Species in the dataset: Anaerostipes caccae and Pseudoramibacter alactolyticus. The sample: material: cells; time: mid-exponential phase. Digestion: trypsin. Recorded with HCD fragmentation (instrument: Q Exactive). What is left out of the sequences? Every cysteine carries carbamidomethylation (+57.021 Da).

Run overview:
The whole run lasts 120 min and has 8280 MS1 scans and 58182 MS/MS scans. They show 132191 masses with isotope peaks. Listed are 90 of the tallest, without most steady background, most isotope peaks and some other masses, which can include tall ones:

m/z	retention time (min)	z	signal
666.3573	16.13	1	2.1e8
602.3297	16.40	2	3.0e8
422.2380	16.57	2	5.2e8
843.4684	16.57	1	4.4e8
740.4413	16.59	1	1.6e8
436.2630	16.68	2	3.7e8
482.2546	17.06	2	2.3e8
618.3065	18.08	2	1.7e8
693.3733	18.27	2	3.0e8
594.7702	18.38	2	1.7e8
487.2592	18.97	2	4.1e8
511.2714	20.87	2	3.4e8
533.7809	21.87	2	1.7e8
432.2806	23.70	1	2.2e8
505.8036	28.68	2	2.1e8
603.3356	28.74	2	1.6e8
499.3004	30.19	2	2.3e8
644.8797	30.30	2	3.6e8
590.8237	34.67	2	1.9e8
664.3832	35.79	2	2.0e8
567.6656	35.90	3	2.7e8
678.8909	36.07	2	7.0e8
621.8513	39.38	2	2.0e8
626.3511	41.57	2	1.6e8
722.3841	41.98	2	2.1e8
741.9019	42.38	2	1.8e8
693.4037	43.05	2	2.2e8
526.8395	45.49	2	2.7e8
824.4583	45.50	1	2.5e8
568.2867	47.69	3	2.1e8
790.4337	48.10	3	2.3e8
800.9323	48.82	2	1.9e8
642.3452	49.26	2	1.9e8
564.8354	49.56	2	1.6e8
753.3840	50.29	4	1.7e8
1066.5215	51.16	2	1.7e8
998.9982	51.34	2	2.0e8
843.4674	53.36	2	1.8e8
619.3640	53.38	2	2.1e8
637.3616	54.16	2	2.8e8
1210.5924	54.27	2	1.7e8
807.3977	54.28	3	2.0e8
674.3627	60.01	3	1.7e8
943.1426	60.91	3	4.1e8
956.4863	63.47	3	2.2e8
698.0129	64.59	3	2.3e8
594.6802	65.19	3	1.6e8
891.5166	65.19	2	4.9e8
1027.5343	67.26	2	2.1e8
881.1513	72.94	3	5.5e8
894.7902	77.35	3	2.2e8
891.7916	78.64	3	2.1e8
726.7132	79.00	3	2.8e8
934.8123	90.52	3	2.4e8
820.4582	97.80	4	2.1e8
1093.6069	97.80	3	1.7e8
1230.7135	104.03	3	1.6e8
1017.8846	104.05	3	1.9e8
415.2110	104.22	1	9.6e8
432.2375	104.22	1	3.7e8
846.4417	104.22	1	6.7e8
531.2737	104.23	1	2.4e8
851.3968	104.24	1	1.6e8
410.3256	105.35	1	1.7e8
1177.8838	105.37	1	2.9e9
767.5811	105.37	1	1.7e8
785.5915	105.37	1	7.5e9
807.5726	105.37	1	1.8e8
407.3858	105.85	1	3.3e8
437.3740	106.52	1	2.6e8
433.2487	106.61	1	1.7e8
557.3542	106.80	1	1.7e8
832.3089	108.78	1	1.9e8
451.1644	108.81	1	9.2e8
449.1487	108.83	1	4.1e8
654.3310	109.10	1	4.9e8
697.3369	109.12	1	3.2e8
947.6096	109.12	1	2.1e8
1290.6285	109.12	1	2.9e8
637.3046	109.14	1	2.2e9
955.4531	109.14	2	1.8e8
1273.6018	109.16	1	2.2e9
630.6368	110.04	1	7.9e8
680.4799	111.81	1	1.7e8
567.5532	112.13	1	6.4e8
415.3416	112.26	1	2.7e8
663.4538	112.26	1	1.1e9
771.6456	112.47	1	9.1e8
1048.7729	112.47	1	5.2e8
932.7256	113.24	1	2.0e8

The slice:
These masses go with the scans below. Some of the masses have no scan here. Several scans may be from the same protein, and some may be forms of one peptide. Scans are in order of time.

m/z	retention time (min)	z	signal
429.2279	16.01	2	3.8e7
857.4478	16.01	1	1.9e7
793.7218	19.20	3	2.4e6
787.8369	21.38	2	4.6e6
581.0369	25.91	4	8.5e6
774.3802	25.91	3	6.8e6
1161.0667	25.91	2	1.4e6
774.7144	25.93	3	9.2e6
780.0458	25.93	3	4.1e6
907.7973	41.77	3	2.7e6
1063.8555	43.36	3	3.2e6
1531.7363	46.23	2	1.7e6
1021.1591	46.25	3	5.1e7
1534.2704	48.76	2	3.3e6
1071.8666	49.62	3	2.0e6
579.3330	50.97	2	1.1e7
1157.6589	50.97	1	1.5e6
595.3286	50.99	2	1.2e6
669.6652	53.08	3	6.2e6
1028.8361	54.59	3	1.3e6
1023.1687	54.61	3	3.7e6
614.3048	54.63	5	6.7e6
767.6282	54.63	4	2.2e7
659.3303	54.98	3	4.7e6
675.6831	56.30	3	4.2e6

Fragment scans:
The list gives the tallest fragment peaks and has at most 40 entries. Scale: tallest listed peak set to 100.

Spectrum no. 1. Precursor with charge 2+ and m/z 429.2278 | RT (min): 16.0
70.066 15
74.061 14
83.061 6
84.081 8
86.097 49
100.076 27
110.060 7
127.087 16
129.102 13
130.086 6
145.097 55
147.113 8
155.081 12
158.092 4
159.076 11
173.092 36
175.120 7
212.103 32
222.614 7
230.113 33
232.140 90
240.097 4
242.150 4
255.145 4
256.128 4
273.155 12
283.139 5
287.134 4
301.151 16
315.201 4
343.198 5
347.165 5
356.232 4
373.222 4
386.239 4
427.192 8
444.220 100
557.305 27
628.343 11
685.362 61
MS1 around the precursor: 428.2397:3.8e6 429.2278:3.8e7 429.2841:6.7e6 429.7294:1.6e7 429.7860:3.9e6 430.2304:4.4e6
Marked peaks:
mz,ion
175.120,y1 +R
232.140,y2 +G
347.165,y3 +D
444.220,y4 +P
222.614,y4++
557.305,y5 +L
628.343,y6 +A
685.362,y7 +G
173.092,b2 +AT
230.113,b3 +G
301.151,b4 +A
158.092,y1-NH3
427.192,y4-NH3
155.081,b2-H2O
212.103,b3-H2O
283.139,b4-H2O
145.097,a2
273.155,a4
159.076,int TG
242.150,int GAL
343.198,int TGAL
70.066,imm P
74.061,imm T
86.097,imm L/I
Call: ATGALPDGR
Confidence: high

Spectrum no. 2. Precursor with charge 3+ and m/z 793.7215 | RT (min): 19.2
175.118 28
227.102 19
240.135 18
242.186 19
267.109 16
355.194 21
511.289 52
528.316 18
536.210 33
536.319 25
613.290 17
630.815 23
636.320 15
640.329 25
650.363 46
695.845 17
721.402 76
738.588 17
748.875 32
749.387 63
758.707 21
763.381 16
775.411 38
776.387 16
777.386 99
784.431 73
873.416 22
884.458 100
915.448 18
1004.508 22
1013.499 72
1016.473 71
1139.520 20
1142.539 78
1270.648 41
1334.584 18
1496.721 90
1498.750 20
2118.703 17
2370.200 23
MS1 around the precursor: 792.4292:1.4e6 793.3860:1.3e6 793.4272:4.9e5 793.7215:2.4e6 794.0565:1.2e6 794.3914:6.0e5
Marked peaks:
mz,ion
175.118,y1 +R
536.319,y4 +FTI
650.363,y5 +N
721.402,y6 +A
884.458,y7 +Y
1013.499,y8 +E
1142.539,y9 +E
1270.648,y10 +K
1496.721,y12 +PE
748.875,y12++
873.416,y14-NH3++
227.102,int PE
267.109,int EH
355.194,int PEK
Call: LK(ac)DAM(ox)EHPEKEEYANFTIR
Confidence: medium
Other candidates: (ac)-LKDAM(ox)EHPEKEEYANFTIR, very low
The site of the modification is ambiguous.

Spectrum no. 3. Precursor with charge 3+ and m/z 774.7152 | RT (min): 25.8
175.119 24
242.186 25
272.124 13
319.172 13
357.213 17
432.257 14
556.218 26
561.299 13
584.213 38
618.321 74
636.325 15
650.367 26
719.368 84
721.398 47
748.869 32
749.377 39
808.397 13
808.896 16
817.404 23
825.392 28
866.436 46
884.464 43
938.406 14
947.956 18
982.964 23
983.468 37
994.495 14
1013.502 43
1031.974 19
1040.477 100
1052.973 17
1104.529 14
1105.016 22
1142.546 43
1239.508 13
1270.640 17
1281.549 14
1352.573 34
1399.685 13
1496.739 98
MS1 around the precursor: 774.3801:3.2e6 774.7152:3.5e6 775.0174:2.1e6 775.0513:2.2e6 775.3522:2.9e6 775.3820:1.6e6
Marked peaks:
mz,ion
175.119,y1 +R
650.367,y5
721.398,y6 +A
884.464,y7 +Y
1013.502,y8 +E
1142.546,y9 +E
1270.640,y10 +K
1399.685,y11 +E
1496.739,y12 +P
748.869,y12++
817.404,y13++ +H
982.964,y16++ +AME
1040.477,y17++ +D
1104.529,y18++ +K
242.186,b2 +LK
357.213,b3 +D
825.392,b7
808.397,y13-H2O++
808.896,y13-NH3++
749.377,y12++ isotope
983.468,y16++ isotope
Call: LKDAMEHPEKEEYANFTIR picked at isotope +1
Confidence: high

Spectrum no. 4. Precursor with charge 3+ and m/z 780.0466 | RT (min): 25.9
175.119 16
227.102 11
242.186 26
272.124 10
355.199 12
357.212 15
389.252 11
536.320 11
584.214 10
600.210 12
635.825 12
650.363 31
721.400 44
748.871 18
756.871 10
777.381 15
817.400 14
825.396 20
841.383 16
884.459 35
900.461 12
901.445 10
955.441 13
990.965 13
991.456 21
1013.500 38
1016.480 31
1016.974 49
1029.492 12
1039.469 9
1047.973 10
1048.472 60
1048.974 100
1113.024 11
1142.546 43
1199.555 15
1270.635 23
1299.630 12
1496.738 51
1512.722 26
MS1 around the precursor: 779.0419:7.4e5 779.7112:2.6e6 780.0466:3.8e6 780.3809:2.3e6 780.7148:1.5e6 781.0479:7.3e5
Marked peaks:
mz,ion
175.119,y1 +R
389.252,y3 +TI
536.320,y4 +F
650.363,y5 +N
721.400,y6 +A
884.459,y7 +Y
1013.500,y8 +E
1142.546,y9 +E
1270.635,y10 +K
635.825,y10++
1496.738,y12 +PE
748.871,y12++
817.400,y13++ +H
955.441,y15++ +M(ox)E
990.965,y16++ +A
1048.472,y17++ +D
242.186,b2 +LK
357.212,b3 +D
841.383,b7
1016.480,y17-CH4SO++
1039.469,y17-H2O++
227.102,int PE
355.199,int PEK
1016.974,y17-CH4SO++ isotope
1048.974,y17++ isotope
Call: LKDAM(ox)EHPEKEEYANFTIR picked at isotope +1
Confidence: fairly high
Other candidates: LKDAMEH(ox)PEKEEYANFTIR picked at isotope +1, very low
The site of the modification is ambiguous.

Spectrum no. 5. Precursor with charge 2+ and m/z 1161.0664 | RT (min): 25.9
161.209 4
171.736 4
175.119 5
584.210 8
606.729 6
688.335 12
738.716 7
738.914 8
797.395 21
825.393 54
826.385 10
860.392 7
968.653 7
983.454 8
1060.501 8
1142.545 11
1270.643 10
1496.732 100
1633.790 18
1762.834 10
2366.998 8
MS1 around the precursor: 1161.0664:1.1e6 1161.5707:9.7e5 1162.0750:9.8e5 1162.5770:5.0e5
Marked peaks:
mz,ion
175.119,y1 +R
1142.545,y9
1270.643,y10 +K
1496.732,y12 +PE
1633.790,y13 +H
1762.834,y14 +E
688.335,b6
825.393,b7 +H
797.395,a7
Call: LKDAMEHPEKEEYANFTIR
Confidence: fairly high

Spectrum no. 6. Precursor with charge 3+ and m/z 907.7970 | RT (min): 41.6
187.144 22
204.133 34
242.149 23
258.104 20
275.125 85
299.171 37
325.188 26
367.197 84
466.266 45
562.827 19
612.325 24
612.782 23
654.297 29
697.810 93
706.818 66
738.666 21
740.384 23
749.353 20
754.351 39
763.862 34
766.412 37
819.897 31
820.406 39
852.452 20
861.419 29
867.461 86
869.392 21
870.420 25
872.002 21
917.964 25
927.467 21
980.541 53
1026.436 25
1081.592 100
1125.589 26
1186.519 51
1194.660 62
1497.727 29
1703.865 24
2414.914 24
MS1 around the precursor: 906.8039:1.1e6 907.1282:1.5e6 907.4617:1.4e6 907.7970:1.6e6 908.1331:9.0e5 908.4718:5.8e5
Marked peaks:
mz,ion
204.133,y2 +GK
367.197,y3 +Y
466.266,y4 +V
766.412,y7 +SNV
867.461,y8 +T
980.541,y9 +I
1081.592,y10 +T
1194.660,y11 +L
275.125,b2 +HH
1026.436,b8
612.782,b10++ +PT
706.818,b12++ +TS
819.897,b14++ +IL
870.420,b15++ +T
654.297,b11-H2O++
697.810,b12-H2O++
754.351,b13-H2O++
861.419,b15-H2O++
917.964,b16-H2O++
Call: HHTYRDSEPTTSILTITSNVVYGK picked at isotope +2
Confidence: high

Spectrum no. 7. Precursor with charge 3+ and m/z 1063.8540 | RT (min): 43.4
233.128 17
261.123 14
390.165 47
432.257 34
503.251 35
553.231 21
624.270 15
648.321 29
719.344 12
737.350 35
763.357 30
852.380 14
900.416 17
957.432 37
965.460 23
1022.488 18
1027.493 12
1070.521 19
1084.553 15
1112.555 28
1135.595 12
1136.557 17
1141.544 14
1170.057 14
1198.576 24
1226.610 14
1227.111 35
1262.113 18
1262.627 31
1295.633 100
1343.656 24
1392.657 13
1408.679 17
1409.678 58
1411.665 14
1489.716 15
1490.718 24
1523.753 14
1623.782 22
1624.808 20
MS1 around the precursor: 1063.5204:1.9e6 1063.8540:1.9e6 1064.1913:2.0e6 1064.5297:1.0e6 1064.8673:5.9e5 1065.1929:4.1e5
Marked peaks:
mz,ion
432.257,y3 +ERK
763.357,y6 +SED
900.416,y7 +H
957.432,y8 +G
1070.521,y9 +L
1141.544,y10 +A
1198.576,y11 +G
1295.633,y12 +P
648.321,y12++
1409.678,y13 +N
1623.782,y15 +TI
1027.493,y19++
1112.555,y21++ +GI
1170.057,y22++ +D
1226.610,y23++ +L
1262.113,y24++ +A
1343.656,y25++ +Y
1489.716,y27++ +YE
503.251,b4
737.350,b6 +YA
965.460,b8 +LD
1022.488,b9 +G
1392.657,y13-NH3
719.344,b6-H2O
233.128,int PY-CO
261.123,int PY
390.165,int PYE
553.231,int PYEY
624.270,int PYEYA
1227.111,y23++ isotope
Call: LPYEYALDGISNTQTINPGALGHSEDERK picked at isotope +1
Confidence: high

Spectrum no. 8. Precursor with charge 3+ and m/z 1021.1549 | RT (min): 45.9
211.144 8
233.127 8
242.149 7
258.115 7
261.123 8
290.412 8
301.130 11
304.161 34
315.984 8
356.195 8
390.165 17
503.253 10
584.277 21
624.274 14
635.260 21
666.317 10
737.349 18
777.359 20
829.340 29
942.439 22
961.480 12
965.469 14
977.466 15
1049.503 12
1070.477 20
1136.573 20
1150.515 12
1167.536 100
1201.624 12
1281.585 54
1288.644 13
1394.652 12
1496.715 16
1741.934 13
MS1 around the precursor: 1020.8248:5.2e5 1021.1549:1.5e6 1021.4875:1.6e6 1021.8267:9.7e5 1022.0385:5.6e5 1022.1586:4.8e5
Marked peaks:
mz,ion
304.161,y2 +ER
635.260,y5 +SED
829.340,y7 +GH
942.439,y8 +L
1070.477,y10 +GA
1167.536,y11 +P
584.277,y11++
1281.585,y12 +N
1394.652,y13 +I
211.144,b2 +LP
503.253,b4 +YE
666.317,b5 +Y
737.349,b6 +A
965.469,b8 +LD
1150.515,y11-NH3
356.195,b3-H2O
233.127,int PY-CO
242.149,int GAL
261.123,int PY
390.165,int PYE
Call: LPYEYALDGISNTQTINPGALGHSEDER picked at isotope +1
Confidence: low
Other candidates: LPYEYALDGISN(deam)TQTINPGALGHSEDER, very low; LPYEYALDGISNTQ(deam)TINPGALGHSEDER, very low
The 1 Da shift has two readings: isotope or deamidation.

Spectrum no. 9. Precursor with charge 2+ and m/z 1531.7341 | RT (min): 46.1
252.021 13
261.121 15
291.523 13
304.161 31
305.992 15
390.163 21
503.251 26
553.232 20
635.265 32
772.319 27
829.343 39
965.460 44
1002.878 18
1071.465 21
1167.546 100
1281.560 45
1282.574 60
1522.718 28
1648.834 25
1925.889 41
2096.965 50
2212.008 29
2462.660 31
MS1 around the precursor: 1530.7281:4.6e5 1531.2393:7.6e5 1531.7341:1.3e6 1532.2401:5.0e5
Marked peaks:
mz,ion
304.161,y2 +ER
635.265,y5 +SED
772.319,y6 +H
829.343,y7 +G
1167.546,y11
1281.560,y12 +N
1925.889,y18
503.251,b4
965.460,b8
261.121,int PY
390.163,int PYE
553.232,int PYEY
1282.574,y12 isotope
Call: LPYEYALDGISNTQTINPGALGHSEDER picked at isotope +2
Confidence: low
Other candidates: LPYEYALDGISNTQTIN(deam)PGALGHSEDER picked at isotope +1, very low; LPYEYALDGISN(deam)TQTINPGALGHSEDER picked at isotope +1, very low
The 1 Da shift has two readings: isotope or deamidation.

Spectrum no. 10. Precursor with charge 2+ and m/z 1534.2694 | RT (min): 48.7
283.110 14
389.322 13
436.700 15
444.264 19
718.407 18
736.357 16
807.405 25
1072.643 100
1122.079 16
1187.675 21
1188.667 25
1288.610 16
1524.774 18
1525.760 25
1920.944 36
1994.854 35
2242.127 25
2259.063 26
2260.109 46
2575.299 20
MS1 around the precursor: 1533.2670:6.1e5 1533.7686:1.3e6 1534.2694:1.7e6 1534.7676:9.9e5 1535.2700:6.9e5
Marked peaks:
mz,ion
718.407,y7
1072.643,y11
1187.675,y12 +N(deam)
736.357,b6
807.405,b7 +A
2242.127,y23-NH3
2259.063,b22-H2O
1524.774,precursor-NH3++
444.264,int KPFA
Call: EAYKPFAPGANPSYGAEQN(deam)GLLASLNSVAK picked at isotope +2
Confidence: low

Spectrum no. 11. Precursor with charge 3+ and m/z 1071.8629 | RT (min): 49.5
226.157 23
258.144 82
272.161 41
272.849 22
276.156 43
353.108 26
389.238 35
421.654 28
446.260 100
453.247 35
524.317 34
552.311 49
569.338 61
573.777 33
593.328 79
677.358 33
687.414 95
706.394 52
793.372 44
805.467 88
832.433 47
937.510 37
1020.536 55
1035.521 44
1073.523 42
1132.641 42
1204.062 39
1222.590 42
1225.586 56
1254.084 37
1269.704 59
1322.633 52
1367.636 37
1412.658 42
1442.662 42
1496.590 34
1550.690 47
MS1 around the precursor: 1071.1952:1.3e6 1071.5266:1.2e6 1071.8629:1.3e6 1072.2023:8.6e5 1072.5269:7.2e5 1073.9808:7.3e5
Marked peaks:
mz,ion
276.156,y2 +EK
389.238,y3 +I
446.260,y4 +G
593.328,y5 +F
1020.536,y9
832.433,y15++
1073.523,y19++
1254.084,y22++ +VM(ox)D
569.338,b5
706.394,b6 +H
805.467,b7 +V
1204.062,b21++
1412.658,b25++
258.144,y2-H2O
453.247,b4-NH3
552.311,b5-NH3
Call: KNNLVHVM(ox)DGYFDQGAHHLN(deam)VNVFGIEK picked at isotope +1
Confidence: low
Other candidates: KNNLVHVM(ox)DGYFDQ(deam)GAHHLNVNVFGIEK picked at isotope +1, very low; KNNLVHVM(ox)DGYFDQGAHHLNVN(deam)VFGIEK picked at isotope +1, very low

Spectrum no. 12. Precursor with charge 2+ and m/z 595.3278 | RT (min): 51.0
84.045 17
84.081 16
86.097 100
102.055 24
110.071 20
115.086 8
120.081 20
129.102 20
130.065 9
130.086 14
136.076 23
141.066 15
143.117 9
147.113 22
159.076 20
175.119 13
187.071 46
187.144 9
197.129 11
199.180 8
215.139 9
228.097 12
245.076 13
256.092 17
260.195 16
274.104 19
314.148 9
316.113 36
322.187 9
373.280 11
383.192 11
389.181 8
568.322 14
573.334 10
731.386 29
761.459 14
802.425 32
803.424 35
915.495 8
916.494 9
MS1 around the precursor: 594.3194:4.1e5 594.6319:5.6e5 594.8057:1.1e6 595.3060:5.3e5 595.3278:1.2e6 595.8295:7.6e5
Marked peaks:
mz,ion
147.113,y1 +K
260.195,y2 +L
373.280,y3 +L
761.459,y6 +AVW(diox)
187.071,b2 +AD
316.113,b3 +E
129.102,y1-H2O
130.086,y1-NH3
159.076,a2
389.181,int AVW(diox)
84.045,imm E-H2O
84.081,imm K-NH3
86.097,imm L/I
102.055,imm E
Call: ADEIAVW(diox)LLK
Confidence: fairly high

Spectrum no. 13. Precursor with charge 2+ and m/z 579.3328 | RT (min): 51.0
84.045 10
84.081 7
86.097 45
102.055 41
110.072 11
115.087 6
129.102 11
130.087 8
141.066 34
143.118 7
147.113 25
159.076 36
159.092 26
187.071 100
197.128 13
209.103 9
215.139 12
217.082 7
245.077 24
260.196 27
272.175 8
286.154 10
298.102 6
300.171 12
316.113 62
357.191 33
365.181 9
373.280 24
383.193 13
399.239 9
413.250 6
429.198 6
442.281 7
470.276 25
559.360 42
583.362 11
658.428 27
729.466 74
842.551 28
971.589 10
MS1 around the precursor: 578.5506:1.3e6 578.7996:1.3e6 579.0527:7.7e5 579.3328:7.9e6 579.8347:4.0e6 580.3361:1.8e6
Relative to scan 12, this peptide measures about 31.99 Da lighter. The peaks in common include that scan's b2, b3, y1, y2 and y3. Moved by the same mass: scan 12's y6 to 729.466.
Marked peaks:
mz,ion
147.113,y1 +K
260.196,y2 +L
373.280,y3 +L
559.360,y4 +W
658.428,y5 +V
729.466,y6 +A
842.551,y7 +I
971.589,y8 +E
187.071,b2 +AD
316.113,b3 +E
429.198,b4 +I
129.102,y1-H2O
130.087,y1-NH3
298.102,b3-H2O
159.076,a2
217.082,int DE-CO
245.077,int DE
272.175,int WL-CO
286.154,int VW
300.171,int WL
357.191,int AVW
399.239,int VWL
470.276,int IAVW
84.045,imm E-H2O
84.081,imm K-NH3
86.097,imm L/I
102.055,imm E
159.092,imm W
Call: ADEIAVWLLK
Confidence: high

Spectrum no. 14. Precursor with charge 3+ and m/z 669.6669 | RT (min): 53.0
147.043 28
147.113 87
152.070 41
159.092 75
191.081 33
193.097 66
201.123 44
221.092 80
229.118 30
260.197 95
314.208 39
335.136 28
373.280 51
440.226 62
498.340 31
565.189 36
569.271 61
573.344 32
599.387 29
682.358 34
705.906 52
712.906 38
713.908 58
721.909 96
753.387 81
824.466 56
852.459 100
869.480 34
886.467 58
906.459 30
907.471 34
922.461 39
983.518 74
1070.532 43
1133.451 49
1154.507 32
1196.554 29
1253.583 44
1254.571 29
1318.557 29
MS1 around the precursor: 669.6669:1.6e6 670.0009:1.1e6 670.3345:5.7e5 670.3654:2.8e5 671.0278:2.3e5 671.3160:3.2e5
Against scan 12, this peptide measures about 817.34 Da heavier. Shared peaks include that scan's y1, y2 and y3. Moved by the same mass: scan 12's b3 to 1133.451 (b10 here).
Marked peaks:
mz,ion
147.113,y1 +K
260.197,y2 +L
373.280,y3 +L
721.909,y12++
922.461,y16++
221.092,b2 +YG
335.136,b3 +N
565.189,b5 +DD
1133.451,b10
573.344,y4-H2O
712.906,y12-H2O++
193.097,a2
440.226,int DPRA
569.271,int PRADE
159.092,imm W
Call: YGNDDPRADEIAVW(diox)LLK
Confidence: fairly high

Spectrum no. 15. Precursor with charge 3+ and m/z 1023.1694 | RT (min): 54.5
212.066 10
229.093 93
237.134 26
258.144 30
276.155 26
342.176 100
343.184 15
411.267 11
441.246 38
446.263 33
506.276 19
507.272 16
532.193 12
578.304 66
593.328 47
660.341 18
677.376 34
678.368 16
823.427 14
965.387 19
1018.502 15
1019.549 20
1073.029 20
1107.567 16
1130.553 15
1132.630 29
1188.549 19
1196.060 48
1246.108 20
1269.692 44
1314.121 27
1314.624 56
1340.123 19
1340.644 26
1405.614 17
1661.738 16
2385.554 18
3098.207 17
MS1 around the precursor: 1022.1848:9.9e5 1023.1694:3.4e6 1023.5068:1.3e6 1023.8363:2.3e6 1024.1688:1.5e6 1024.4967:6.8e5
Marked peaks:
mz,ion
276.155,y2 +EK
446.263,y4 +GI
593.328,y5 +F
1019.549,y9
1132.630,y10 +L
1269.692,y11 +H
1073.029,y19++
1196.060,y21++ +MD
1314.121,y23++ +HV
229.093,b2 +NN
342.176,b3 +L
441.246,b4 +V
578.304,b5 +H
677.376,b6 +V
1405.614,b12
1661.738,b15 +QGA
1188.549,b21++
1340.123,b24++ +VFG
258.144,y2-H2O
823.427,y15-NH3++
212.066,b2-NH3
660.341,b6-NH3
237.134,int VH
1314.624,y23++ isotope
Call: NNLVHVMDGYFDQGAHHLNVNVFGIEK
Confidence: high

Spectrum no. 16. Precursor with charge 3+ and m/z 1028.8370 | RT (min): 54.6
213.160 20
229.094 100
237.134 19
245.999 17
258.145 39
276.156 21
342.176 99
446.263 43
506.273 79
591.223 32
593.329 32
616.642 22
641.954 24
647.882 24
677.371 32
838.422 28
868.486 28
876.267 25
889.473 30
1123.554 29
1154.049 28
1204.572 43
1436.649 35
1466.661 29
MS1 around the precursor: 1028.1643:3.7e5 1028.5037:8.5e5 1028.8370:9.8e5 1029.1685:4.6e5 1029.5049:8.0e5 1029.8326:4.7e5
Marked peaks:
mz,ion
276.156,y2 +EK
446.263,y4 +GI
593.329,y5 +F
229.094,b2 +NN
342.176,b3 +L
677.371,b6 +VHV
258.145,y2-H2O
213.160,int LV
237.134,int VH
Call: NNLVHVM(ox)DGYFDQGAHHLNVNVFGIEK picked at isotope +1
Confidence: low
Other candidates: NNLVHVMDGYFDQGAH(ox)HLNVNVFGIEK picked at isotope +1, very low; NNLVHVMDGYFDQGAHH(ox)LNVNVFGIEK picked at isotope +1, very low
The site of the modification is ambiguous.

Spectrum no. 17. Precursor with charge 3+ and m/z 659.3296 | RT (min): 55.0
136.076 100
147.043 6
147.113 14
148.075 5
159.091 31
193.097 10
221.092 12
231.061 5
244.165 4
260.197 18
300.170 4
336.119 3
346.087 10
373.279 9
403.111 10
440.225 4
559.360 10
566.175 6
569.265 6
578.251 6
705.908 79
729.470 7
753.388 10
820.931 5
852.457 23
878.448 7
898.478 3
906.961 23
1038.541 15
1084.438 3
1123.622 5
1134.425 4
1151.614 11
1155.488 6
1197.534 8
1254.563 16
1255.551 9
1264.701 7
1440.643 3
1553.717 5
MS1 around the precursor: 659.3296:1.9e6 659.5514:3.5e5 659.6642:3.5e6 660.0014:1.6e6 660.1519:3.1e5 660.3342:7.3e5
Compared with scan 14, the neutral mass is about 31.01 Da lighter. Shared peaks include that scan's b2, y1, y2 and y3. Moved by the same mass, divided by the ion's charge: scan 14's y16++ to 906.961.
Marked peaks:
mz,ion
147.113,y1 +K
260.197,y2 +L
373.279,y3 +L
559.360,y4 +W
729.470,y6 +AV
705.908,y12++
820.931,y14++ +DD
878.448,y15++ +N(deam)
906.961,y16++ +G
221.092,b2 +YG
336.119,b3 +N(deam)
566.175,b5 +DD
1134.425,b10
193.097,a2
231.061,int N(deam)D
300.170,int WL
346.087,int N(deam)DD
403.111,int GN(deam)DD
440.225,int DPRA
569.265,int PRADE
136.076,imm Y
159.091,imm W
Call: YGN(deam)DDPRADEIAVWLLK
Confidence: high

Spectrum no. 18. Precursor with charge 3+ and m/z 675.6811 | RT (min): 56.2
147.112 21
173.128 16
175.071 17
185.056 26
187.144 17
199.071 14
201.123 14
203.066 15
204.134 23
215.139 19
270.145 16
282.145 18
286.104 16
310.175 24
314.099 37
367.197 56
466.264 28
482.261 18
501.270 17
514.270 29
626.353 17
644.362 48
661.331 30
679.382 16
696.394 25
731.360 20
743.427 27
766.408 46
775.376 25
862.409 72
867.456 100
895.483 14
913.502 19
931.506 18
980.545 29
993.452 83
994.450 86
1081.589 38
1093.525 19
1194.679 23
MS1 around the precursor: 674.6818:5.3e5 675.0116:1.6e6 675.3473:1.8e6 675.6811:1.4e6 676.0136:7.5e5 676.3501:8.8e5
Marked peaks:
mz,ion
147.112,y1 +K
204.134,y2 +G
367.197,y3 +Y
466.264,y4 +V
679.382,y6 +NV
766.408,y7 +S
867.456,y8 +T
980.545,y9 +I
1081.589,y10 +T
1194.679,y11 +L
203.066,b2 +DS
482.261,y9-NH3++
185.056,b2-H2O
314.099,b3-H2O
175.071,a2
173.128,int SI-CO
187.144,int LT-CO
201.123,int SI
215.139,int LT
Call: DSEPTTSILTITSNVVYGK
Confidence: fairly high

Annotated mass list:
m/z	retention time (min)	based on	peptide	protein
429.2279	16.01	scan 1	ATGALPDGR	pflB
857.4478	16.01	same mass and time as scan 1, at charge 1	ATGALPDGR	pflB
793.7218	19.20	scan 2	LK(ac)DAM(ox)EHPEKEEYANFTIR (site uncertain)	pflB
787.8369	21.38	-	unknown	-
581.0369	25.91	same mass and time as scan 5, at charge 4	LKDAMEHPEKEEYANFTIR	pflB
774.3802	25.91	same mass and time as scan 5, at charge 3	LKDAMEHPEKEEYANFTIR	pflB
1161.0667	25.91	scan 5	LKDAMEHPEKEEYANFTIR	pflB
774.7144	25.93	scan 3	LKDAMEHPEKEEYANFTIR picked at isotope +1	pflB
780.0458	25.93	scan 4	LKDAM(ox)EHPEKEEYANFTIR picked at isotope +1 (site uncertain)	pflB
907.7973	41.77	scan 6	HHTYRDSEPTTSILTITSNVVYGK picked at isotope +2	pflB
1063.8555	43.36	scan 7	LPYEYALDGISNTQTINPGALGHSEDERK picked at isotope +1	pflB
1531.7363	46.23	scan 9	LPYEYALDGISNTQTINPGALGHSEDER picked at isotope +2 (uncertain)	pflB
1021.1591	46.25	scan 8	LPYEYALDGISNTQTINPGALGHSEDER picked at isotope +1 (uncertain)	pflB
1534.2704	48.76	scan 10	EAYKPFAPGANPSYGAEQN(deam)GLLASLNSVAK picked at isotope +2 (uncertain)	pflB, if the peptide is right
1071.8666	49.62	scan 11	KNNLVHVM(ox)DGYFDQGAHHLN(deam)VNVFGIEK picked at isotope +1 (uncertain)	pflB
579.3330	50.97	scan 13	ADEIAVWLLK	pflB
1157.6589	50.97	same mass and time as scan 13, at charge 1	ADEIAVWLLK	pflB
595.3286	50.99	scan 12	ADEIAVW(diox)LLK	pflB
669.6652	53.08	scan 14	YGNDDPRADEIAVW(diox)LLK	pflB
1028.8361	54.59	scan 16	NNLVHVM(ox)DGYFDQGAHHLNVNVFGIEK picked at isotope +1 (only a guess)	pflB, if the peptide is right
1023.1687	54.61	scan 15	NNLVHVMDGYFDQGAHHLNVNVFGIEK	pflB
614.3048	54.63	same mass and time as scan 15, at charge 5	NNLVHVMDGYFDQGAHHLNVNVFGIEK	pflB
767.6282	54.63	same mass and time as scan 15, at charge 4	NNLVHVMDGYFDQGAHHLNVNVFGIEK	pflB
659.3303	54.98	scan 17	YGN(deam)DDPRADEIAVWLLK	pflB
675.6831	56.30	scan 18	DSEPTTSILTITSNVVYGK	pflB

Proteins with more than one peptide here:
- Scans 1, 2, 3, 4, 5, 6, 7, 8, 9, 11, 12, 13, 14, 15, 17 and 18: 10 peptides of Formate acetyltransferase (pflB, E6MHQ6). These scans cover residues 558-574, 583-615 and 646-720 of its 748 residues. Scans 10 and 16 may belong here too.